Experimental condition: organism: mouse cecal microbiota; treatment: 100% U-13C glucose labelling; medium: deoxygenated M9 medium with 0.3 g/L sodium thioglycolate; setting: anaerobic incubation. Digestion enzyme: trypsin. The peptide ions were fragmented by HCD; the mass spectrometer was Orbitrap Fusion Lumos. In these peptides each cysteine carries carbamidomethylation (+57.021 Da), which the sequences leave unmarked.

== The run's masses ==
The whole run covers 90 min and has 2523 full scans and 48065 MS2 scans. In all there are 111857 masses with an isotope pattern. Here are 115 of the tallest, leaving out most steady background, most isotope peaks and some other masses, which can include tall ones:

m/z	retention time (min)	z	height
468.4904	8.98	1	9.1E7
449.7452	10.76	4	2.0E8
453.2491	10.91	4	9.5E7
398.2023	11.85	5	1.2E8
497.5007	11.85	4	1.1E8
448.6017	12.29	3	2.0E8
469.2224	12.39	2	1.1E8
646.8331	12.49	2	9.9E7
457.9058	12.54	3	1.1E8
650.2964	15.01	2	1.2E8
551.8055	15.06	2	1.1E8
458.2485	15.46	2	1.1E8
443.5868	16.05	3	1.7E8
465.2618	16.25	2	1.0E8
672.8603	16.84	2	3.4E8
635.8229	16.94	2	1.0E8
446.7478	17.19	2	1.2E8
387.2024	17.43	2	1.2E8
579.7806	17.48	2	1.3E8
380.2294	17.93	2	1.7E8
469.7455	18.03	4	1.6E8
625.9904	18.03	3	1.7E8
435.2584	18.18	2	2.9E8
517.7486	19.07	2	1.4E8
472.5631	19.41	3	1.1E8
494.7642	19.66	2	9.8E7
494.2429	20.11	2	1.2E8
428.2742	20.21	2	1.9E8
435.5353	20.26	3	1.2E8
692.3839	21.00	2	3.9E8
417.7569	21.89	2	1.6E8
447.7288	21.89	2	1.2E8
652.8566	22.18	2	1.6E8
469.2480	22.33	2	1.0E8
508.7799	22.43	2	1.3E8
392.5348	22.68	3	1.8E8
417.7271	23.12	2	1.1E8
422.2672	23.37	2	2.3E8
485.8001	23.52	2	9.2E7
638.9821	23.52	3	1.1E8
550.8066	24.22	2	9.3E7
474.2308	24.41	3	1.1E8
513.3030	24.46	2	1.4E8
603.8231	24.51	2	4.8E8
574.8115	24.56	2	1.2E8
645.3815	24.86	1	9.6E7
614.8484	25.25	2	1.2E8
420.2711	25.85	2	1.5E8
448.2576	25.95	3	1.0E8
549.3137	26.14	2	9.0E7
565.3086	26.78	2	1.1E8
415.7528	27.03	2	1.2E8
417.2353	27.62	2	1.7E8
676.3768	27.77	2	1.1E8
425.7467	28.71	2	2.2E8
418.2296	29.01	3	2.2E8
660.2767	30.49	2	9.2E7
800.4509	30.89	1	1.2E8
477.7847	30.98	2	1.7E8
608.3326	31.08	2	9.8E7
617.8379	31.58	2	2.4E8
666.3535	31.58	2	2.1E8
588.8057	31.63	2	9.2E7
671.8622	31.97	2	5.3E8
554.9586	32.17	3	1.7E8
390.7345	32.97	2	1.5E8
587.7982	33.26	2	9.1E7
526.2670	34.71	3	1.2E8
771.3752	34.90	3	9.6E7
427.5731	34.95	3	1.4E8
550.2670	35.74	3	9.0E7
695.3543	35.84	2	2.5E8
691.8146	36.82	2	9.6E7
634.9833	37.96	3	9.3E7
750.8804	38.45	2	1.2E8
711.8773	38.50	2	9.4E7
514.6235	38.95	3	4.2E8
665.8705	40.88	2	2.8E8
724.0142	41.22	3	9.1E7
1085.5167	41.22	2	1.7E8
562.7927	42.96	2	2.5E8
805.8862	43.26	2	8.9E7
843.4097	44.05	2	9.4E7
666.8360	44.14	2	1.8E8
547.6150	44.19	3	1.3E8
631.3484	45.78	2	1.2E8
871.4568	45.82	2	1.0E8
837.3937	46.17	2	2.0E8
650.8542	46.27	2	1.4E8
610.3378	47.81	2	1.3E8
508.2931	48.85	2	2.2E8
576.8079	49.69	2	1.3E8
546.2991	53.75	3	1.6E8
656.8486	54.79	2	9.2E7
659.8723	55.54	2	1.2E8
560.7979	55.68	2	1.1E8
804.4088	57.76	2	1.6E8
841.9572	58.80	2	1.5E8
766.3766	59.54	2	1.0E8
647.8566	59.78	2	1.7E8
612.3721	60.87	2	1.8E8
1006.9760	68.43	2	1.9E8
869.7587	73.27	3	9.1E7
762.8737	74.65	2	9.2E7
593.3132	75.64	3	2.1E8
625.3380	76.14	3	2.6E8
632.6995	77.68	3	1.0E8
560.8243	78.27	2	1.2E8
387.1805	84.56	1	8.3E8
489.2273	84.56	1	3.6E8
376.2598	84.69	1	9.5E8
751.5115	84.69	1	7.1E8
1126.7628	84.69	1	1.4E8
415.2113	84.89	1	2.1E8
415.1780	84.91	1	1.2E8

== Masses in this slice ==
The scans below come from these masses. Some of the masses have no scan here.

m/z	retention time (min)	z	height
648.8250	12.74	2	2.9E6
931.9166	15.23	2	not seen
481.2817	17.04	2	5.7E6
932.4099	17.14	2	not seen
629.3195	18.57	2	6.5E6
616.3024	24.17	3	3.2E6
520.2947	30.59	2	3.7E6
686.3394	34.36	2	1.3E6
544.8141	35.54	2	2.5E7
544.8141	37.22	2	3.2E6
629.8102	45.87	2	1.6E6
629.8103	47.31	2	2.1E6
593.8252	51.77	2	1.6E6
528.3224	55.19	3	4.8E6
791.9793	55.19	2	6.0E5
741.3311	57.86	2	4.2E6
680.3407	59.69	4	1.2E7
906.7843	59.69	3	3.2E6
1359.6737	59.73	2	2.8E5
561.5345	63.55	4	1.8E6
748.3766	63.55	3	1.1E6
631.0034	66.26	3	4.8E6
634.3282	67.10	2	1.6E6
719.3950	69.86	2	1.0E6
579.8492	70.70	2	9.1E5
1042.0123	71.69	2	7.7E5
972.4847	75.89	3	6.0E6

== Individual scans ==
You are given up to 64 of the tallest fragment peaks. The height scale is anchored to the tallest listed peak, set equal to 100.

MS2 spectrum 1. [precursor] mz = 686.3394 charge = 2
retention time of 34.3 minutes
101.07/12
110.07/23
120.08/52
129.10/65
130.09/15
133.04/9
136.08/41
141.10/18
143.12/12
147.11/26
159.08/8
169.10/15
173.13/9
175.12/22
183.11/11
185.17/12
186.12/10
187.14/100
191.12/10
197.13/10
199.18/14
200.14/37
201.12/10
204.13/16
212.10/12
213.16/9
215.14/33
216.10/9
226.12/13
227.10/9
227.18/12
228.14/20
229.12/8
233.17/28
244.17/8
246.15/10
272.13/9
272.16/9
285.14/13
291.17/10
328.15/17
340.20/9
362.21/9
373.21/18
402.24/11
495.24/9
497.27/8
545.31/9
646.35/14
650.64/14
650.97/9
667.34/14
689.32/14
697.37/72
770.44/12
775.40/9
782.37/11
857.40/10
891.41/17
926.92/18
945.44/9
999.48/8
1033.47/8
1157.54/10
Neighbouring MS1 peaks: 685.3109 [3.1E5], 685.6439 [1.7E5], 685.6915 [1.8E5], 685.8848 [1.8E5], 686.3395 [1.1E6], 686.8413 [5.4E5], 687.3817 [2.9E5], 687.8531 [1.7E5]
Assignment: TLGTAACPPYHIA
Assignment confidence: 99%
Close rivals: none found
Ion assignments:
m/z 110.07: imm H
m/z 133.04: imm C(cam)
m/z 136.08: imm Y
m/z 187.14: a2
m/z 197.13: b2-H2O
m/z 215.14: b2
m/z 244.17: a3
m/z 272.16: b3
m/z 340.20: y3
m/z 373.21: b4
m/z 495.24: internal PPYH
m/z 497.27: b6-H2O
m/z 697.37: y6
m/z 857.40: y7
m/z 999.48: y9
m/z 1157.54: y11

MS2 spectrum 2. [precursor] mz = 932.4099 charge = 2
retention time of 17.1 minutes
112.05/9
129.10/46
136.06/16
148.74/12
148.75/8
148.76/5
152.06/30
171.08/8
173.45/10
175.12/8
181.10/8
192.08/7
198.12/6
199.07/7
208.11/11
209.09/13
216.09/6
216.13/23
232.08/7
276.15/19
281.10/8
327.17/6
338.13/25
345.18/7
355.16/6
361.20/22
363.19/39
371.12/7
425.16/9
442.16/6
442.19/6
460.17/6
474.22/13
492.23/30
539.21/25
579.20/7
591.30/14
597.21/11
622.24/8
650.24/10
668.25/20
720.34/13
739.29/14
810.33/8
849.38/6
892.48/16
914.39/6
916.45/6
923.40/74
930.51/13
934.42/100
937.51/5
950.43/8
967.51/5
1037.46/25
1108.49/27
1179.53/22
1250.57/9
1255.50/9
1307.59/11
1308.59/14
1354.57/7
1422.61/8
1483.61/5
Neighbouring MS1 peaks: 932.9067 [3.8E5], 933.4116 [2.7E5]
Assignment: QPESN[+0.9840]GAAASTEEVESKE
Assignment confidence: 95%
Close rivals: none found
Ion assignments:
m/z 198.12: a2
m/z 208.11: b2-H2O
m/z 209.09: b2-NH3
m/z 216.13: internal SK
m/z 276.15: y2
m/z 327.17: a3
m/z 338.13: b3-NH3
m/z 345.18: y3-H2O
m/z 355.16: b3
m/z 363.19: y3
m/z 425.16: b4-NH3
m/z 442.19: b4
m/z 474.22: y4-H2O
m/z 492.23: y4
m/z 539.21: b5-H2O
m/z 591.30: y5
m/z 597.21: b6-NH3
m/z 668.25: b7-NH3
m/z 720.34: y6
m/z 739.29: b8-NH3
m/z 810.33: b9-NH3
m/z 849.38: y7
m/z 914.39: b10
m/z 923.40: prec-H2O++
m/z 950.43: y8
m/z 1037.46: y9
m/z 1108.49: y10
m/z 1179.53: y11
m/z 1250.57: y12
m/z 1255.50: b13-H2O
m/z 1307.59: y13
m/z 1308.59: y13 13C
m/z 1354.57: b14-H2O
m/z 1422.61: y14
m/z 1483.61: b15-H2O

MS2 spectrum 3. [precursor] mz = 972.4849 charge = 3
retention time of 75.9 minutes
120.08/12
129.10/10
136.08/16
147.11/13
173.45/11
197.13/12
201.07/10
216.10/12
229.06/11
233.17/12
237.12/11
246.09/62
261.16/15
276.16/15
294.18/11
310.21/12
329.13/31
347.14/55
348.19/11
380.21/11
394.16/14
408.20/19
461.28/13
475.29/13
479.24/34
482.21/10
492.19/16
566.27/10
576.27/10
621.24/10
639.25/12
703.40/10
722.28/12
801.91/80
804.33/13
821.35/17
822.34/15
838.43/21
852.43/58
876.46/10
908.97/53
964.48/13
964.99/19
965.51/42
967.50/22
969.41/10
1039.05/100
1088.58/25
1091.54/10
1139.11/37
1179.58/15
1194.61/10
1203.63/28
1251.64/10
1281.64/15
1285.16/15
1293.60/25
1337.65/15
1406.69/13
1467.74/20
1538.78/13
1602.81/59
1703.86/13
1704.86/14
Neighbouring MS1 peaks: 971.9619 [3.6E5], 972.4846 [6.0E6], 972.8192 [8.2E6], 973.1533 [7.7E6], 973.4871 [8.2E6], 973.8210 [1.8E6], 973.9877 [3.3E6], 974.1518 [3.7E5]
Assignment: MNTYETVFILTPVLSDEQMKEAVEK
Assignment confidence: 99%
Close rivals: none found
Ion assignments:
m/z 120.08: imm F
m/z 129.10: y1-H2O
m/z 136.08: imm Y
m/z 147.11: y1
m/z 197.13: internal PV
m/z 216.10: internal NT
m/z 229.06: b2-NH3
m/z 233.17: internal FI-CO
m/z 246.09: b2
m/z 261.16: internal FI
m/z 276.16: y2
m/z 310.21: internal PVL
m/z 329.13: b3-H2O
m/z 347.14: b3
m/z 348.19: internal TVF
m/z 394.16: internal TYE
m/z 461.28: internal TVFI
m/z 475.29: internal FILT
m/z 492.19: b4-H2O
m/z 621.24: b5-H2O
m/z 639.25: b5
m/z 703.40: y6
m/z 722.28: b6-H2O
m/z 801.91: y14++
m/z 821.35: b7-H2O
m/z 822.34: b7-NH3
m/z 852.43: y15++
m/z 908.97: y16++
m/z 965.51: y17++
m/z 969.41: b8-NH3
m/z 1039.05: y18++
m/z 1088.58: y19++
m/z 1091.54: y9
m/z 1139.11: y20++
m/z 1203.63: y21++
m/z 1285.16: y22++
m/z 1293.60: y11
m/z 1406.69: y12
m/z 1602.81: y14
m/z 1703.86: y15
m/z 1704.86: y15 13C

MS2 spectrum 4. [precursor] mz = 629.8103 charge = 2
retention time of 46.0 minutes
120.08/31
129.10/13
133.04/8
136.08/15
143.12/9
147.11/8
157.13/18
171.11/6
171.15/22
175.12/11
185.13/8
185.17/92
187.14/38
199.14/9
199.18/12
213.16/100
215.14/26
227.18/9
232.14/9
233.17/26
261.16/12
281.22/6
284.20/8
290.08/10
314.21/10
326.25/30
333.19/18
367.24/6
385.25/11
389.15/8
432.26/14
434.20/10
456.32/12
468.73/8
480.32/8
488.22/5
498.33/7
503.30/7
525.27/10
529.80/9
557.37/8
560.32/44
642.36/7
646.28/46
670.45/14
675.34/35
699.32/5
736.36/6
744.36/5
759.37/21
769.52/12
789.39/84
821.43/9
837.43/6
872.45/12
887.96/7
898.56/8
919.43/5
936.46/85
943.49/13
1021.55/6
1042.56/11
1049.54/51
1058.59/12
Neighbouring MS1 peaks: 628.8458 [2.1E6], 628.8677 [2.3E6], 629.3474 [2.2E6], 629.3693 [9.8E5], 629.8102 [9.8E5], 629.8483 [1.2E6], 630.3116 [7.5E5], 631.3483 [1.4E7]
Assignment: AIFDIYCQTK
Assignment confidence: 90%
Close rivals: none found
Ion assignments:
m/z 120.08: imm F
m/z 129.10: y1-H2O
m/z 133.04: imm C(cam)
m/z 136.08: imm Y
m/z 147.11: y1
m/z 157.13: a2
m/z 185.13: b2
m/z 560.32: b5
m/z 699.32: y5
Likely also present: TIVALLPDSGDR/2 at m/z 628.85, with y1 175.12, b2 215.14, b3 314.21, b4 385.25, y4 434.20, b5 498.33, y6 646.28, y8 872.45, y9 943.49, y10 1042.56

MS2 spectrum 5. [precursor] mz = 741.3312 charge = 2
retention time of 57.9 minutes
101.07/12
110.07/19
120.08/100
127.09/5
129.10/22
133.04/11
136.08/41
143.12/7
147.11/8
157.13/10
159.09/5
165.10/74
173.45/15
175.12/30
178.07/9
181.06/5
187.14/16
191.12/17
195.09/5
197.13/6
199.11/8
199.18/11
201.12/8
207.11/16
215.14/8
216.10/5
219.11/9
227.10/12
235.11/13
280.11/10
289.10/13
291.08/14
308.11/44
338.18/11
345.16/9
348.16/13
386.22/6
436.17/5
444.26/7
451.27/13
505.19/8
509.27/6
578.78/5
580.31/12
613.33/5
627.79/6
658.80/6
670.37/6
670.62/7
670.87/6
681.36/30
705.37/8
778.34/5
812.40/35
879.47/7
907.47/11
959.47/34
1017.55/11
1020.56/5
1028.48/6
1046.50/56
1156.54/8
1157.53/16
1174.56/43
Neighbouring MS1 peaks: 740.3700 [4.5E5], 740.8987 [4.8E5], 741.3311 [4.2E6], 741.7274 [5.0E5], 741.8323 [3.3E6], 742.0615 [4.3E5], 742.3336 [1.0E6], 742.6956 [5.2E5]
Assignment: FCQAFM[+15.9949]TELYR
Assignment confidence: 99%
Close rivals: none found
Ion assignments:
m/z 101.07: imm Q
m/z 120.08: imm F
m/z 133.04: imm C(cam)
m/z 136.08: imm Y
m/z 175.12: y1
m/z 191.12: internal AF-CO
m/z 219.11: internal AF
m/z 280.11: a2
m/z 289.10: internal CQ
m/z 308.11: b2
m/z 338.18: y2
m/z 436.17: b3
m/z 451.27: y3
m/z 578.78: y9-H2O++
m/z 580.31: y4
m/z 658.80: y10-H2O++
m/z 681.36: y5
m/z 1028.48: y8-H2O
m/z 1046.50: y8
m/z 1156.54: y9-H2O
m/z 1157.53: y9-NH3
m/z 1174.56: y9

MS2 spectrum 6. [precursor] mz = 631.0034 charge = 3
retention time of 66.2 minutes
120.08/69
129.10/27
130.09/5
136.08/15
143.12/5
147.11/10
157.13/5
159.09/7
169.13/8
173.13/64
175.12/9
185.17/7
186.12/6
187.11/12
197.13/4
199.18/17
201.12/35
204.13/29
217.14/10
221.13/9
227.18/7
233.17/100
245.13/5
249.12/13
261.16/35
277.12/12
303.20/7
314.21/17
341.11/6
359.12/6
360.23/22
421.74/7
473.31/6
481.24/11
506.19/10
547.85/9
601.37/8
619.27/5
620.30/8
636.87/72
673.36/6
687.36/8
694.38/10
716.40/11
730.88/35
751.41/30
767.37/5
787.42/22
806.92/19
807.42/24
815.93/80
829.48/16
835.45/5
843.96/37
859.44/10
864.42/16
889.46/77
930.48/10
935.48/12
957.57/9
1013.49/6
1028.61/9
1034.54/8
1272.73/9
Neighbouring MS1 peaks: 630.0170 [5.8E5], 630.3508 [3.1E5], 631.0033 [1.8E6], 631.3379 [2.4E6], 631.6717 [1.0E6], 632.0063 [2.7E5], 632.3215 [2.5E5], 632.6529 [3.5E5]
Assignment: IFENDPFAKLDQLGVGK
Assignment confidence: 75%
Close rivals: none found
Ion assignments:
m/z 120.08: imm F
m/z 129.10: y1-H2O
m/z 130.09: y1-NH3
m/z 147.11: y1
m/z 186.12: y2-H2O
m/z 187.11: y2-NH3
m/z 204.13: y2
m/z 217.14: internal PF-CO
m/z 233.17: a2
m/z 245.13: internal PF
m/z 249.12: internal FE-CO
m/z 261.16: b2
m/z 277.12: internal FE
m/z 303.20: y3
m/z 341.11: internal END-H2O
m/z 359.12: internal END
m/z 360.23: y4
m/z 473.31: y5
m/z 506.19: internal FEND
m/z 601.37: y6
m/z 619.27: b5
m/z 636.87: y12++
m/z 694.38: y13++
m/z 716.40: y7
m/z 751.41: y14++
m/z 806.92: y15-H2O++
m/z 807.42: y15-NH3++
m/z 815.93: y15++
m/z 829.48: y8
m/z 889.46: y16++
m/z 957.57: y9
m/z 1028.61: y10
m/z 1272.73: y12

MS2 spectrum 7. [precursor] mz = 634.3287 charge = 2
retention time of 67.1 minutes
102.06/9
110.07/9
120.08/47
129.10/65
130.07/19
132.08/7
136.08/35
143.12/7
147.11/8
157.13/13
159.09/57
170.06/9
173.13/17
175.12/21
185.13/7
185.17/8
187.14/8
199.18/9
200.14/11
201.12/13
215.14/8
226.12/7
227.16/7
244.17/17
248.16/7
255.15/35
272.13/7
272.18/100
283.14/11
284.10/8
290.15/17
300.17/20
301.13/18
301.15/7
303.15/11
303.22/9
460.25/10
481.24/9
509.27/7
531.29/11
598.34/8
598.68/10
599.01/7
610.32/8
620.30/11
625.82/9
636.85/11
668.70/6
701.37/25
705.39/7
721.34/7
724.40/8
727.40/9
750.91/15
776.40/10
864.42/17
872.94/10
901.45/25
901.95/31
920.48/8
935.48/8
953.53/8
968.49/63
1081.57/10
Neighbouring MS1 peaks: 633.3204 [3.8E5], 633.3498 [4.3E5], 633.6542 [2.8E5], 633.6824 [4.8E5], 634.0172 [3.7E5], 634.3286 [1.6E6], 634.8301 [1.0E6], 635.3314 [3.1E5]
Assignment: WLGGMLTNFKT
Assignment confidence: 99%
Close rivals: none found
Ion assignments:
m/z 102.06: y1-H2O
m/z 120.08: imm F
m/z 159.09: imm W
m/z 248.16: y2
m/z 272.18: a2
m/z 300.17: b2
m/z 509.27: y4
m/z 610.32: y5
m/z 625.82: prec-NH3++
m/z 968.49: y9
m/z 1081.57: y10

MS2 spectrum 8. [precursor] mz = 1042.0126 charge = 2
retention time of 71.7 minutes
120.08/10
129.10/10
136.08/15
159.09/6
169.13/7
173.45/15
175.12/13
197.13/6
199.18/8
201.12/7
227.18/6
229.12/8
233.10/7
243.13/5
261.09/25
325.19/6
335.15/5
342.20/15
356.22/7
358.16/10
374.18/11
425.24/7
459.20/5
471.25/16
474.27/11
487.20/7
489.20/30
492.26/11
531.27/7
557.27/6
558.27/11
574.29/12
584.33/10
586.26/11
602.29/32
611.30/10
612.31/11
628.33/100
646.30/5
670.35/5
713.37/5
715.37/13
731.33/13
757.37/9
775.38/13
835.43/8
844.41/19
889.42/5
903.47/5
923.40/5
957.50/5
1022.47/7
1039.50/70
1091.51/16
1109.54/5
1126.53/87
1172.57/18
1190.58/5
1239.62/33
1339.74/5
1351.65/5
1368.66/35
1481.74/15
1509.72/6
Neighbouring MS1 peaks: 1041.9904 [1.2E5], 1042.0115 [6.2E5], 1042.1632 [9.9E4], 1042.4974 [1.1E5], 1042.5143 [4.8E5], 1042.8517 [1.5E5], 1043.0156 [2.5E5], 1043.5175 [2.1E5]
Assignment: MELDLIEISPNAEPPVCR
Assignment confidence: 99%
Close rivals: none found
Ion assignments:
m/z 169.13: internal PV-CO
m/z 175.12: y1
m/z 197.13: internal PV
m/z 199.18: internal LI-CO
m/z 201.12: internal IS
m/z 227.18: internal LI
m/z 229.12: internal LD
m/z 233.10: a2
m/z 243.13: internal EL
m/z 261.09: b2
m/z 335.15: y2
m/z 342.20: internal LDL
m/z 356.22: internal LIE
m/z 358.16: internal ELD
m/z 374.18: b3
m/z 471.25: internal ELDL
m/z 489.20: b4
m/z 531.27: y4
m/z 574.29: a5
m/z 602.29: b5
m/z 611.30: y5-NH3
m/z 628.33: y5
m/z 715.37: b6
m/z 757.37: y6
m/z 844.41: b7
m/z 903.47: y16-NH3++
m/z 957.50: b8
m/z 1022.47: y9-NH3
m/z 1039.50: y9
m/z 1126.53: y10
m/z 1239.62: y11
m/z 1368.66: y12
m/z 1481.74: y13

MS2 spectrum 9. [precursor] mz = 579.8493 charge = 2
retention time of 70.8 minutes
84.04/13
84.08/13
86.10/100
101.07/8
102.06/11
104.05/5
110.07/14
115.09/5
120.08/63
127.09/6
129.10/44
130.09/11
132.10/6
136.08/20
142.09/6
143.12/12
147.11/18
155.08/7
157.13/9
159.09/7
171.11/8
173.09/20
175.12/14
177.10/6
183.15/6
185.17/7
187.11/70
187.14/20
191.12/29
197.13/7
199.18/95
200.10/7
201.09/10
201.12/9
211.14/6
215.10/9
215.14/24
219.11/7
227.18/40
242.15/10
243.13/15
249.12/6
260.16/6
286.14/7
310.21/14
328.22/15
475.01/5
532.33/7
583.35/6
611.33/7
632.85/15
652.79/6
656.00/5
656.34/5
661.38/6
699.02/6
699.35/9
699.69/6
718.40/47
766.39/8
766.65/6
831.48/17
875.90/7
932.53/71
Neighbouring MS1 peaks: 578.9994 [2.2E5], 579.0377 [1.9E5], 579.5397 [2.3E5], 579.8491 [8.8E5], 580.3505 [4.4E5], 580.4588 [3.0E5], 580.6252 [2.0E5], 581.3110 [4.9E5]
Assignment: IITLGEIMLR
Assignment confidence: 99%
Close rivals: none found
Ion assignments:
m/z 84.04: imm E-H2O
m/z 86.10: imm L/I
m/z 102.06: imm E
m/z 104.05: imm M
m/z 175.12: y1
m/z 199.18: a2
m/z 227.18: b2
m/z 310.21: b3-H2O
m/z 328.22: b3
m/z 532.33: y4
m/z 661.38: y5
m/z 718.40: y6
m/z 831.48: y7
m/z 932.53: y8

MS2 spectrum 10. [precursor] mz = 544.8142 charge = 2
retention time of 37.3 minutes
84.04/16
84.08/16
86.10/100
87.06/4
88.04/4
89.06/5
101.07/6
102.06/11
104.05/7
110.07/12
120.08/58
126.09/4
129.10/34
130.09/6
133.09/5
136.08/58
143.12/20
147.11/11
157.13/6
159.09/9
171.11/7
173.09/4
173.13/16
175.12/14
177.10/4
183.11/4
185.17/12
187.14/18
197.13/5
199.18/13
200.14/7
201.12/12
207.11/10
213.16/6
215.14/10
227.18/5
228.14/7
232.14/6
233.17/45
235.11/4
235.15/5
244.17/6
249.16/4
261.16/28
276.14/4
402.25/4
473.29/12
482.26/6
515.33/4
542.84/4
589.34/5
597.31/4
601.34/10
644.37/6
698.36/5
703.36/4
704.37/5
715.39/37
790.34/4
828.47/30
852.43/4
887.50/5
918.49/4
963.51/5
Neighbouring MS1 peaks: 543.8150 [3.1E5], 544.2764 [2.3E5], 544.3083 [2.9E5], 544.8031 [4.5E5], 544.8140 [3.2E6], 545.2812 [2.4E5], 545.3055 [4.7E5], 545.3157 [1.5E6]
Assignment: FLINQANIR
Assignment confidence: 90%
Close rivals: FLINQANLR (prob. 10%)
Ion assignments (best match):
m/z 84.04: imm Q-NH3
m/z 86.10: imm L/I
m/z 87.06: imm N
m/z 101.07: imm Q
m/z 120.08: imm F
m/z 175.12: y1
m/z 199.18: internal LI-CO
m/z 200.14: internal IN-CO
m/z 227.18: internal LI
m/z 228.14: internal IN
m/z 233.17: a2
m/z 261.16: b2
m/z 402.25: y3
m/z 473.29: y4
m/z 601.34: y5
m/z 698.36: y6-NH3
m/z 715.39: y6
m/z 828.47: y7

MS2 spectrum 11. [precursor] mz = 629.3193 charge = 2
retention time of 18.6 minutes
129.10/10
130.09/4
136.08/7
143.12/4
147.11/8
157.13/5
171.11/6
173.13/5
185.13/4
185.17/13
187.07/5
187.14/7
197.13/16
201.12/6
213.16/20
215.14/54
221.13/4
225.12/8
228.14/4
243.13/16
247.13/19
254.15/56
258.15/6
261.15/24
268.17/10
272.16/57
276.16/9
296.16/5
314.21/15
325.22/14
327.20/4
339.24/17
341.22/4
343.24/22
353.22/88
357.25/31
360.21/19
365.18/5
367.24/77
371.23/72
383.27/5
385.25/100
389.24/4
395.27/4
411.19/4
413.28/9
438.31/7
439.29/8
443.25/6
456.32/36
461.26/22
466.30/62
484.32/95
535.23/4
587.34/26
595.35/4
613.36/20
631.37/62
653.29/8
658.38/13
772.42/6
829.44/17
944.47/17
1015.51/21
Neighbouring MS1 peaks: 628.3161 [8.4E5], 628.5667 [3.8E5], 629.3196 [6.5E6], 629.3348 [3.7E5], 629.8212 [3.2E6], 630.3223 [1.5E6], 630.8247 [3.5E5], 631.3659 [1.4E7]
Assignment: ELADGNAPTIEK
Assignment confidence: 99%
Close rivals: none found
Ion assignments:
m/z 129.10: y1-H2O
m/z 130.09: y1-NH3
m/z 147.11: y1
m/z 215.14: a2
m/z 225.12: b2-H2O
m/z 243.13: b2
m/z 258.15: y2-H2O
m/z 276.16: y2
m/z 296.16: b3-H2O
m/z 371.23: y3-H2O
m/z 389.24: y3
m/z 411.19: b4-H2O
m/z 587.34: y5
m/z 653.29: b7-H2O
m/z 658.38: y6
m/z 772.42: y7
m/z 829.44: y8
m/z 944.47: y9
m/z 1015.51: y10

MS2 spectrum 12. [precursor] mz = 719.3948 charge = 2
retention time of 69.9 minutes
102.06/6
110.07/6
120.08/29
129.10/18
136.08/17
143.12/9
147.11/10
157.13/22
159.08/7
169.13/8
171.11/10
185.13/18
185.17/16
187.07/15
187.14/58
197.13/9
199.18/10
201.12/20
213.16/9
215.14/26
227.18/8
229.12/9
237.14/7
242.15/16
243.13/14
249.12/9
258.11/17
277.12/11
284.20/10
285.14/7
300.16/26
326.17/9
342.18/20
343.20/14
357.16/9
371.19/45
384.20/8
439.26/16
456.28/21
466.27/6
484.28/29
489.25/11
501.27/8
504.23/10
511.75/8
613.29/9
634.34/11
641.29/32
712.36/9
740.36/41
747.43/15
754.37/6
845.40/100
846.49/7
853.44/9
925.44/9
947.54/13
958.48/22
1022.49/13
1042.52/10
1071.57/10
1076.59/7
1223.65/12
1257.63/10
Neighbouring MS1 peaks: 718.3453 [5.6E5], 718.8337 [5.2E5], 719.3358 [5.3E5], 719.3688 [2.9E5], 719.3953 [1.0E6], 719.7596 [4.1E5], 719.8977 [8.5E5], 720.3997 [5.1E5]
Assignment: TIFETVLSVDSVK
Assignment confidence: 99%
Close rivals: none found
Ion assignments:
m/z 102.06: imm E
m/z 120.08: imm F
m/z 129.10: y1-H2O
m/z 147.11: y1
m/z 187.14: a2
m/z 197.13: b2-H2O
m/z 215.14: b2
m/z 634.34: y6
m/z 747.43: y7
m/z 846.49: y8
m/z 947.54: y9
m/z 1076.59: y10
m/z 1223.65: y11

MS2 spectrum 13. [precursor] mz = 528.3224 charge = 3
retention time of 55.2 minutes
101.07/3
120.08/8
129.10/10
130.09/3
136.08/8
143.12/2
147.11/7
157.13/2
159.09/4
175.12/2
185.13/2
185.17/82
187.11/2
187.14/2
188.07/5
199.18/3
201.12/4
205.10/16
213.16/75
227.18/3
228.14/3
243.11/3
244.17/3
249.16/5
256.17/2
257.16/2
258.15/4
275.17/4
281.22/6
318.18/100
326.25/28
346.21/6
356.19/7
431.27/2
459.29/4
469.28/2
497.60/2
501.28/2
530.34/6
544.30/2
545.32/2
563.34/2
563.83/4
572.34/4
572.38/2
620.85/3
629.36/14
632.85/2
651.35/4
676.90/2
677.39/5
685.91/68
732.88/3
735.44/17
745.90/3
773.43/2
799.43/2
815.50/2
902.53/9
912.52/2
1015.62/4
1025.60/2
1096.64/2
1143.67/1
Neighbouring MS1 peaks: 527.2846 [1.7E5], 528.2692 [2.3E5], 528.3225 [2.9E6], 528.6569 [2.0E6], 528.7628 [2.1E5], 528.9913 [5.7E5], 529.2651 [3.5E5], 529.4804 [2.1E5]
Assignment: LVLNQLSKDILAQK
Assignment confidence: 99%
Close rivals: none found
Ion assignments:
m/z 101.07: imm Q
m/z 129.10: y1-H2O
m/z 130.09: y1-NH3
m/z 147.11: y1
m/z 157.13: internal LA-CO
m/z 185.13: internal LA
m/z 185.17: a2
m/z 199.18: internal IL-CO
m/z 201.12: internal LS
m/z 213.16: b2
m/z 227.18: internal IL
m/z 228.14: internal LN
m/z 243.11: internal NQ
m/z 257.16: y2-H2O
m/z 258.15: y2-NH3
m/z 275.17: y2
m/z 326.25: b3
m/z 346.21: y3
m/z 356.19: internal LNQ
m/z 459.29: y4
m/z 469.28: internal LNQL
m/z 563.34: y10-H2O++
m/z 563.83: y10-NH3++
m/z 572.34: y10++
m/z 572.38: y5
m/z 620.85: y11-NH3++
m/z 629.36: y11++
m/z 676.90: y12-H2O++
m/z 677.39: y12-NH3++
m/z 685.91: y12++
m/z 735.44: y13++
m/z 815.50: y7
m/z 902.53: y8
m/z 1015.62: y9
m/z 1143.67: y10

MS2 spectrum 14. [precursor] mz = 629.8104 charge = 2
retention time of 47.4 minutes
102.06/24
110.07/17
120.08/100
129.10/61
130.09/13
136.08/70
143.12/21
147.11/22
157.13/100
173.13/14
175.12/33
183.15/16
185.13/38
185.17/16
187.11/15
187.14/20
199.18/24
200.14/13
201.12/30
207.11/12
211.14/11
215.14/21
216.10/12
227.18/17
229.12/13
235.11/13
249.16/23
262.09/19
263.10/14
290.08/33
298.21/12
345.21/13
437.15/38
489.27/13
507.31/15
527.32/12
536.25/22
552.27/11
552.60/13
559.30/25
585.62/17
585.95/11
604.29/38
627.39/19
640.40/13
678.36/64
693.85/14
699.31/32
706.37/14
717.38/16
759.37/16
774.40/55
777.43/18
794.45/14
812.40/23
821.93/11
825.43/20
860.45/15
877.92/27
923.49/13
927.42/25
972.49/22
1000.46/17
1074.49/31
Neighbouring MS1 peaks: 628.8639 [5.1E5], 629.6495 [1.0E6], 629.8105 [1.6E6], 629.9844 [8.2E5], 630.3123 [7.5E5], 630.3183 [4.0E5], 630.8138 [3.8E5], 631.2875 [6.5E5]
The same precursor as scan 4. Shared peaks include that scan's b2, y1 and y5.
Assignment: AIFDIYCQTK
Assignment confidence: 99%
Close rivals: none found
Ion assignments:
m/z 120.08: imm F
m/z 129.10: y1-H2O
m/z 130.09: y1-NH3
m/z 136.08: imm Y
m/z 147.11: y1
m/z 157.13: a2
m/z 185.13: b2
m/z 536.25: y4
m/z 699.31: y5
m/z 812.40: y6
m/z 927.42: y7
m/z 1074.49: y8

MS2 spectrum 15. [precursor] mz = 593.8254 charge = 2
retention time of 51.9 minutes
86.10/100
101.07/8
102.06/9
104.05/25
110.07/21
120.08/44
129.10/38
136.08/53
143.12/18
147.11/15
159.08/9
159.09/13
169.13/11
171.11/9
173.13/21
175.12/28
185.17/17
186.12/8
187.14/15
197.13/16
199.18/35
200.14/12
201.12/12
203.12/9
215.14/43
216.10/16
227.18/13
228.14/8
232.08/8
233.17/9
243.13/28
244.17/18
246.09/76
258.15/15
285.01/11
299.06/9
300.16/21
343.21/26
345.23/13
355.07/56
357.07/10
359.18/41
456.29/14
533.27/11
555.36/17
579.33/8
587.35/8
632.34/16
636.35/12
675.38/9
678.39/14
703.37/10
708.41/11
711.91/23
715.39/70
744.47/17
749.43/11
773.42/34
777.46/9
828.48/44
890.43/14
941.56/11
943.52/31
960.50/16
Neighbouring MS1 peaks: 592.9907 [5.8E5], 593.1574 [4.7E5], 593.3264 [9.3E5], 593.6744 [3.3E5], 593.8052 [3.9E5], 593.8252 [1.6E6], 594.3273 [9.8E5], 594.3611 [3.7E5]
Assignment: MNIICVIPAR
Assignment confidence: 99%
Close rivals: none found
Ion assignments:
m/z 86.10: imm L/I
m/z 104.05: imm M
m/z 175.12: y1
m/z 246.09: b2
m/z 343.21: y3
m/z 359.18: b3
m/z 456.29: y4
m/z 555.36: y5
m/z 715.39: y6
m/z 828.48: y7
m/z 941.56: y8

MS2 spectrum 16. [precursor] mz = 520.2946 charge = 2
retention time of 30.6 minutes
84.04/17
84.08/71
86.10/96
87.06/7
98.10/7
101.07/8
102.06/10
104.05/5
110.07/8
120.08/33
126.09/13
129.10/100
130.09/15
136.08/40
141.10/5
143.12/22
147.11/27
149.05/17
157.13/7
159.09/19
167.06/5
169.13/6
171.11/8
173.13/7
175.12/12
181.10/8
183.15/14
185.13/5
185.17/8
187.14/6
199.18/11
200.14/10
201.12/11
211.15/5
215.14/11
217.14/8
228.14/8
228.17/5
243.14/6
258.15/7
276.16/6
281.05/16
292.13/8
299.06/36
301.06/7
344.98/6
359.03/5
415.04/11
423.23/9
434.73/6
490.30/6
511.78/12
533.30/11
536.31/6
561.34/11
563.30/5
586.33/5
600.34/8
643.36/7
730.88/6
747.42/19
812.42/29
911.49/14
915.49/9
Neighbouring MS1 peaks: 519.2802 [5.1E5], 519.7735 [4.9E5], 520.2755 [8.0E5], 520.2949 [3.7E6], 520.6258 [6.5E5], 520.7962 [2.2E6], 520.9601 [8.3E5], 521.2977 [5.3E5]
Assignment: KVFEIFEK
Assignment confidence: 50%
Close rivals: KVFELFEK (prob. 50%)
Ion assignments (best match):
m/z 84.04: imm E-H2O
m/z 84.08: imm K-NH3
m/z 86.10: imm L/I
m/z 102.06: imm E
m/z 120.08: imm F
m/z 129.10: y1-H2O
m/z 130.09: y1-NH3
m/z 147.11: y1
m/z 211.15: b2-NH3
m/z 228.17: b2
m/z 258.15: y2-H2O
m/z 276.16: y2
m/z 423.23: y3
m/z 511.78: prec-NH3++
m/z 536.31: y4
m/z 600.34: b5-NH3
m/z 812.42: y6
m/z 911.49: y7

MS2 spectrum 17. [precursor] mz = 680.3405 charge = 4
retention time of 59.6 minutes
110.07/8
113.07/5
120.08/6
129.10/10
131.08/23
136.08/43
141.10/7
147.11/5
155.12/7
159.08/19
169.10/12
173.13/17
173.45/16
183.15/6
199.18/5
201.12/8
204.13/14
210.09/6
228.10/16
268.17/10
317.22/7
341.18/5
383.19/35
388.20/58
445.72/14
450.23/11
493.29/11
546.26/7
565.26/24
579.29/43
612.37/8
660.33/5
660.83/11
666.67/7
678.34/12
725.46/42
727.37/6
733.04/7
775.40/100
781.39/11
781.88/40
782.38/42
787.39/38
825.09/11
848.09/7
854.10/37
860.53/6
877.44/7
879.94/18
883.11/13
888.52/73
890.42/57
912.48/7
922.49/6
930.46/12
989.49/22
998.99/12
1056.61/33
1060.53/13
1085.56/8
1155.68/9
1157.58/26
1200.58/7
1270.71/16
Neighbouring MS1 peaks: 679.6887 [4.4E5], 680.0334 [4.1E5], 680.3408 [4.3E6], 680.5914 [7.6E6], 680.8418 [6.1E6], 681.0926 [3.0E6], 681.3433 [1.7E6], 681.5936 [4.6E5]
Assignment: ASSLYTVHTPVPAGHDYFEESLLGK
Assignment confidence: 99%
Close rivals: none found
Ion assignments:
m/z 110.07: imm H
m/z 120.08: imm F
m/z 129.10: y1-H2O
m/z 131.08: a2
m/z 136.08: imm Y
m/z 147.11: y1
m/z 159.08: b2
m/z 204.13: y2
m/z 228.10: b3-H2O
m/z 268.17: internal VPA
m/z 317.22: y3
m/z 341.18: b4-H2O
m/z 733.04: y20+++
m/z 781.88: y14++
m/z 782.38: y14++ 13C
m/z 787.39: y21+++
m/z 825.09: y22+++
m/z 854.10: y23+++
m/z 879.94: y16++
m/z 883.11: y24+++
m/z 922.49: y8
m/z 930.46: y17++
m/z 998.99: y18++
m/z 1085.56: y9
m/z 1200.58: y10

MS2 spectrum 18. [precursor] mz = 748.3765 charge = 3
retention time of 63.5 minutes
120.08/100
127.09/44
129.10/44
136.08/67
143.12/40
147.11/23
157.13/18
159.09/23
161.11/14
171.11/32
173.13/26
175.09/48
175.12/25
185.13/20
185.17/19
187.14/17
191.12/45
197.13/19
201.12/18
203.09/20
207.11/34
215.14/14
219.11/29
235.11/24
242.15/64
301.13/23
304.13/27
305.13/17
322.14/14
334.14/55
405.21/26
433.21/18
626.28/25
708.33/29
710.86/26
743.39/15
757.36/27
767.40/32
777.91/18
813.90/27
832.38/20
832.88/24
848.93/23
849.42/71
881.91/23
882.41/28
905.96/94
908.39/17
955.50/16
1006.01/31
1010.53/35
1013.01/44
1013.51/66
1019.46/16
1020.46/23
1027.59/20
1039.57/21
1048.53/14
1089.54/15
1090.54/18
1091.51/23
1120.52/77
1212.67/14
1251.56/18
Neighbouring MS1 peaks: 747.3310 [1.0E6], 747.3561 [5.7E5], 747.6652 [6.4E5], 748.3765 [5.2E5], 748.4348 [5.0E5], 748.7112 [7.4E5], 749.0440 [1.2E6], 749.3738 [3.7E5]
Assignment: FADVLAIGKEYKDETWAMR
Assignment confidence: 99%
Close rivals: none found
Ion assignments:
m/z 120.08: imm F
m/z 136.08: imm Y
m/z 159.09: imm W
m/z 175.12: y1
m/z 191.12: a2
m/z 219.11: b2
m/z 242.15: internal AIG
m/z 334.14: b3
m/z 405.21: a4
m/z 433.21: b4
m/z 757.36: y12++
m/z 813.90: y13++
m/z 849.42: y14++
m/z 905.96: y15++
m/z 908.39: y7
m/z 955.50: y16++
m/z 1013.01: y17++
m/z 1013.51: y17++ 13C
m/z 1019.46: y8-NH3
m/z 1048.53: y18++

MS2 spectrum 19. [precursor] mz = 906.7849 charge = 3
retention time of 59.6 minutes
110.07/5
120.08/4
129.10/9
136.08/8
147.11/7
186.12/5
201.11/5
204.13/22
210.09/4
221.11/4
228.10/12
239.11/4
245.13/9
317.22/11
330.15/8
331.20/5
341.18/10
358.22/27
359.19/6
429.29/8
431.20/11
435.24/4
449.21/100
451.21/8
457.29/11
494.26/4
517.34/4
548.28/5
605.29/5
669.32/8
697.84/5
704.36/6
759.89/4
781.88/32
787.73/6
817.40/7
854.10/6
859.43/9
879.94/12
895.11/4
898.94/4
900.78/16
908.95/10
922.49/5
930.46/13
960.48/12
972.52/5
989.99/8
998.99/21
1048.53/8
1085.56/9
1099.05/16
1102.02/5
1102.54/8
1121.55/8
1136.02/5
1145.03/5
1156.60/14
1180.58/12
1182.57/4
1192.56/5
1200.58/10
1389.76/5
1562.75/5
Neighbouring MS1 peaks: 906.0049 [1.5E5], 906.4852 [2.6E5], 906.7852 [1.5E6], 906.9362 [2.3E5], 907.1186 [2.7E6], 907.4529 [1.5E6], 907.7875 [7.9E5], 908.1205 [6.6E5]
Same neutral mass as scan 17, in a different charge state and at about the same time. Recurring here: scan 17's y8, y9, y10, y14++, y16++, y17++, y18++ and y23+++.
Assignment: ASSLYTVHTPVPAGHDYFEESLLGK
Assignment confidence: 99%
Close rivals: none found
Ion assignments:
m/z 110.07: imm H
m/z 120.08: imm F
m/z 129.10: y1-H2O
m/z 136.08: imm Y
m/z 147.11: y1
m/z 186.12: y2-H2O
m/z 204.13: y2
m/z 228.10: b3-H2O
m/z 239.11: internal HT
m/z 317.22: y3
m/z 331.20: a4
m/z 341.18: b4-H2O
m/z 359.19: b4
m/z 435.24: internal VHTP
m/z 517.34: y5
m/z 605.29: b6-H2O
m/z 669.32: y11++
m/z 697.84: y12++
m/z 704.36: b7-H2O
m/z 759.89: b15++
m/z 781.88: y14++
m/z 817.40: b16++
m/z 854.10: y23+++
m/z 859.43: b8
m/z 879.94: y16++
m/z 898.94: b17++
m/z 900.78: prec-H2O+++
m/z 922.49: y8
m/z 930.46: y17++
m/z 960.48: b9
m/z 989.99: y18-H2O++
m/z 998.99: y18++
m/z 1048.53: y19++
m/z 1085.56: y9
m/z 1099.05: y20++
m/z 1136.02: b21-H2O++
m/z 1145.03: b21++
m/z 1156.60: b11
m/z 1180.58: y21++
m/z 1182.57: y10-H2O
m/z 1192.56: b22-H2O++
m/z 1200.58: y10
m/z 1562.75: y14

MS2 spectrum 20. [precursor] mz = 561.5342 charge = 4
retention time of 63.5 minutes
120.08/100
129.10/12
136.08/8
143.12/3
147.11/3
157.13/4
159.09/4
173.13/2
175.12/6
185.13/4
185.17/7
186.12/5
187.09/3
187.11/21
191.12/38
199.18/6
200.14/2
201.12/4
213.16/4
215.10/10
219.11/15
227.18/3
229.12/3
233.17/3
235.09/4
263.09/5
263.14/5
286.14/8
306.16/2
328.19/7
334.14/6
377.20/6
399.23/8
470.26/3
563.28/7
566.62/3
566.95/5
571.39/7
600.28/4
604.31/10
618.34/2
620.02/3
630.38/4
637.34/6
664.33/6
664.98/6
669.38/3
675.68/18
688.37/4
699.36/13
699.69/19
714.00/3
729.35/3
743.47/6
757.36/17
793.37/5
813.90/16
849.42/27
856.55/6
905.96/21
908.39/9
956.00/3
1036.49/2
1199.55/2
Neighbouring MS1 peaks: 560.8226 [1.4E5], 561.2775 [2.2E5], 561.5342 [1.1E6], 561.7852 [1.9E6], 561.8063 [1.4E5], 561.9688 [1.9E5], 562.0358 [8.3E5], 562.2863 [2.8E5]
Same neutral mass as scan 18, at another charge and at about the same time. Shared peaks include that scan's b2, b3, y1, y7, y12++, y13++, y14++ and y15++.
Assignment: FADVLAIGKEYKDETWAMR
Assignment confidence: 99%
Close rivals: none found
Ion assignments:
m/z 120.08: imm F
m/z 136.08: imm Y
m/z 157.13: internal LA-CO
m/z 159.09: imm W
m/z 175.12: y1
m/z 185.13: internal LA
m/z 185.17: internal VL-CO
m/z 186.12: internal GK
m/z 187.11: internal DV-CO
m/z 191.12: a2
m/z 213.16: internal VL
m/z 215.10: internal DV
m/z 219.11: b2
m/z 286.14: internal ADV
m/z 306.16: y2
m/z 328.19: internal DVL
m/z 334.14: b3
m/z 377.20: y3
m/z 399.23: internal ADVL
m/z 563.28: y4
m/z 566.62: y14+++
m/z 566.95: y14+++ 13C
m/z 600.28: y9++
m/z 637.34: y16+++
m/z 664.33: y5
m/z 675.68: y17+++
m/z 699.36: y18+++
m/z 699.69: y18+++ 13C
m/z 757.36: y12++
m/z 793.37: y6
m/z 813.90: y13++
m/z 849.42: y14++
m/z 905.96: y15++
m/z 908.39: y7
m/z 1036.49: y8
m/z 1199.55: y9

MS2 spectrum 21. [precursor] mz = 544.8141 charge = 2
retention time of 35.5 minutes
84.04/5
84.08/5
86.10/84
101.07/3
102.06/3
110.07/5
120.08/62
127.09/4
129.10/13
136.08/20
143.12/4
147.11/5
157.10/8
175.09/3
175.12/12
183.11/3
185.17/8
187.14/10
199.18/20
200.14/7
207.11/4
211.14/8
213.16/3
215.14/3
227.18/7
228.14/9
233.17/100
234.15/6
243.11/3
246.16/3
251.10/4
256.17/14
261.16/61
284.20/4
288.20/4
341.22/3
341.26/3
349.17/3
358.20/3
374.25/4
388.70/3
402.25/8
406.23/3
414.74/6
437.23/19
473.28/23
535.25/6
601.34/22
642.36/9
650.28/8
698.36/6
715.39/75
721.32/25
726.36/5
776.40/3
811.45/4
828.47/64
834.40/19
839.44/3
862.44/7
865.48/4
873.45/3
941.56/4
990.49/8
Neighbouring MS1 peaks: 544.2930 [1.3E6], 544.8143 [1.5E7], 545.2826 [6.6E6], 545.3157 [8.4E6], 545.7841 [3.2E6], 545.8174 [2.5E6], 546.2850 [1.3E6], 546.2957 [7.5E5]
The same precursor as scan 10, but 2 min earlier. Recurring here: that scan's b2, y1, y3, y4, y5, y6 and y7.
Assignment: FLINQANIR
Assignment confidence: 90%
Close rivals: FLINQANLR (prob. 10%)
Ion assignments (best match):
m/z 84.04: imm Q-NH3
m/z 86.10: imm L/I
m/z 101.07: imm Q
m/z 120.08: imm F
m/z 175.12: y1
m/z 199.18: internal LI-CO
m/z 200.14: internal IN-CO
m/z 227.18: internal LI
m/z 228.14: internal IN
m/z 233.17: a2
m/z 243.11: internal NQ
m/z 261.16: b2
m/z 288.20: y2
m/z 341.22: internal LIN
m/z 358.20: y6++
m/z 374.25: b3
m/z 402.25: y3
m/z 406.23: y7-NH3++
m/z 414.74: y7++
m/z 473.28: y4
m/z 601.34: y5
m/z 698.36: y6-NH3
m/z 715.39: y6
m/z 811.45: y7-NH3
m/z 828.47: y7
m/z 941.56: y8

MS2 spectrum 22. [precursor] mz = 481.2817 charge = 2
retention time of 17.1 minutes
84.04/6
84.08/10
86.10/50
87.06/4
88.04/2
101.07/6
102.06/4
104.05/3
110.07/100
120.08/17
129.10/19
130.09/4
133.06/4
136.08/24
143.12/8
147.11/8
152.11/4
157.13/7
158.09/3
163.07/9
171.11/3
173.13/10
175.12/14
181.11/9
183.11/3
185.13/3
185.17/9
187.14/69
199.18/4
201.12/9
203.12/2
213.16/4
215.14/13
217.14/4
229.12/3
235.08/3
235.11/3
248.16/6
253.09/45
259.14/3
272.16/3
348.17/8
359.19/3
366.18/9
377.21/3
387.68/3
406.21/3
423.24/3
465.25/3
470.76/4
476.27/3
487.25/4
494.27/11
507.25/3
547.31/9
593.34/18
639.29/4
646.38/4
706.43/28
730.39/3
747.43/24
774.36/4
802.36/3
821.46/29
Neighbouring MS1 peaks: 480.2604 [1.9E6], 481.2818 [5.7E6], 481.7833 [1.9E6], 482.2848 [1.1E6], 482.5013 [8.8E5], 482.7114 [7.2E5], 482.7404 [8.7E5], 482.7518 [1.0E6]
Assignment: TITVAVETK
Assignment confidence: 99%
Close rivals: none found
Ion assignments:
m/z 84.04: imm E-H2O
m/z 84.08: imm K-NH3
m/z 86.10: imm L/I
m/z 102.06: imm E
m/z 129.10: y1-H2O
m/z 130.09: y1-NH3
m/z 147.11: y1
m/z 187.14: a2
m/z 215.14: b2
m/z 248.16: y2
m/z 272.16: internal TVA
m/z 359.19: y3-H2O
m/z 377.21: y3
m/z 476.27: y4
m/z 547.31: y5
m/z 646.38: y6
m/z 747.43: y7
Likely also present: HDIVAFTR/2 at m/z 479.76, with y1 175.12, b2 253.09, b3 366.18, y3 423.24, b4 465.25, y4 494.27, y5 593.34, y6 706.43, y7 821.46

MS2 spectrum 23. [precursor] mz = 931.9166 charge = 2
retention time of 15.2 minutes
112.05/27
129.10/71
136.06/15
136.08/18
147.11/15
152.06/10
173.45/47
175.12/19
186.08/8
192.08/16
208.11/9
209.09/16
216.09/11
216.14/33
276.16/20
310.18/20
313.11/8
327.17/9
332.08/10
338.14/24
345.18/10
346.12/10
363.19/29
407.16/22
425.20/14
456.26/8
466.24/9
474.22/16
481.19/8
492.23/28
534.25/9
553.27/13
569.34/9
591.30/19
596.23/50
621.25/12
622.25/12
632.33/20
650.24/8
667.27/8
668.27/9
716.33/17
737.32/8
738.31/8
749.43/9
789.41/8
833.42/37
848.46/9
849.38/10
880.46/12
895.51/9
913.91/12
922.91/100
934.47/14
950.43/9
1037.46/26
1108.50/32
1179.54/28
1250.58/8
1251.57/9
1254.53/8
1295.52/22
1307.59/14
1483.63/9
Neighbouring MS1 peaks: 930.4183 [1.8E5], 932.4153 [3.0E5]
Compared with scan 2, this peptide measures about 0.99 Da lighter. Recurring here: scan 2's y5, y7, y8, y9, y10, y11, y12 and y13.
Assignment: QPESNGAAASTEEVESKE
Assignment confidence: 99%
Close rivals: none found
Ion assignments:
m/z 208.11: b2-H2O
m/z 209.09: b2-NH3
m/z 216.14: internal SK
m/z 276.16: y2
m/z 327.17: a3
m/z 338.14: b3-NH3
m/z 345.18: y3-H2O
m/z 363.19: y3
m/z 474.22: y4-H2O
m/z 492.23: y4
m/z 591.30: y5
m/z 596.23: b6-NH3
m/z 667.27: b7-NH3
m/z 737.32: b8-H2O
m/z 738.31: b8-NH3
m/z 849.38: y7
m/z 922.91: prec-H2O++
m/z 950.43: y8
m/z 1037.46: y9
m/z 1108.50: y10
m/z 1179.54: y11
m/z 1250.58: y12
m/z 1251.57: y12 13C
m/z 1254.53: b13-H2O
m/z 1307.59: y13
m/z 1483.63: b15-NH3

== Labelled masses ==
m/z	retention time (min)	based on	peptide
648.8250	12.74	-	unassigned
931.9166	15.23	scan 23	QPESNGAAASTEEVESKE
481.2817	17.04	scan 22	TITVAVETK
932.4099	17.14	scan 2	QPESN[+0.9840]GAAASTEEVESKE
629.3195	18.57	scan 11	ELADGNAPTIEK
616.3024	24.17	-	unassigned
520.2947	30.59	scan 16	KVFEIFEK (I or L uncertain)
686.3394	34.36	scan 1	TLGTAACPPYHIA
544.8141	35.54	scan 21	FLINQANIR
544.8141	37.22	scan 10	FLINQANIR
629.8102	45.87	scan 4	AIFDIYCQTK
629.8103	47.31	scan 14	AIFDIYCQTK
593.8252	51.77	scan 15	MNIICVIPAR
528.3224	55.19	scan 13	LVLNQLSKDILAQK
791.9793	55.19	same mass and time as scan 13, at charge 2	LVLNQLSKDILAQK
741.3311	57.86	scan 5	FCQAFM[+15.9949]TELYR
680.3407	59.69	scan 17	ASSLYTVHTPVPAGHDYFEESLLGK
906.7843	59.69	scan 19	ASSLYTVHTPVPAGHDYFEESLLGK
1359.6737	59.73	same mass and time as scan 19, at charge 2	ASSLYTVHTPVPAGHDYFEESLLGK
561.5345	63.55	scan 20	FADVLAIGKEYKDETWAMR
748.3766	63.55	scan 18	FADVLAIGKEYKDETWAMR
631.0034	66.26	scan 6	IFENDPFAKLDQLGVGK (uncertain)
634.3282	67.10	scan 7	WLGGMLTNFKT
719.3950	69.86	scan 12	TIFETVLSVDSVK
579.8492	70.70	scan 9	IITLGEIMLR
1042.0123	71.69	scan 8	MELDLIEISPNAEPPVCR
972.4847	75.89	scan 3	MNTYETVFILTPVLSDEQMKEAVEK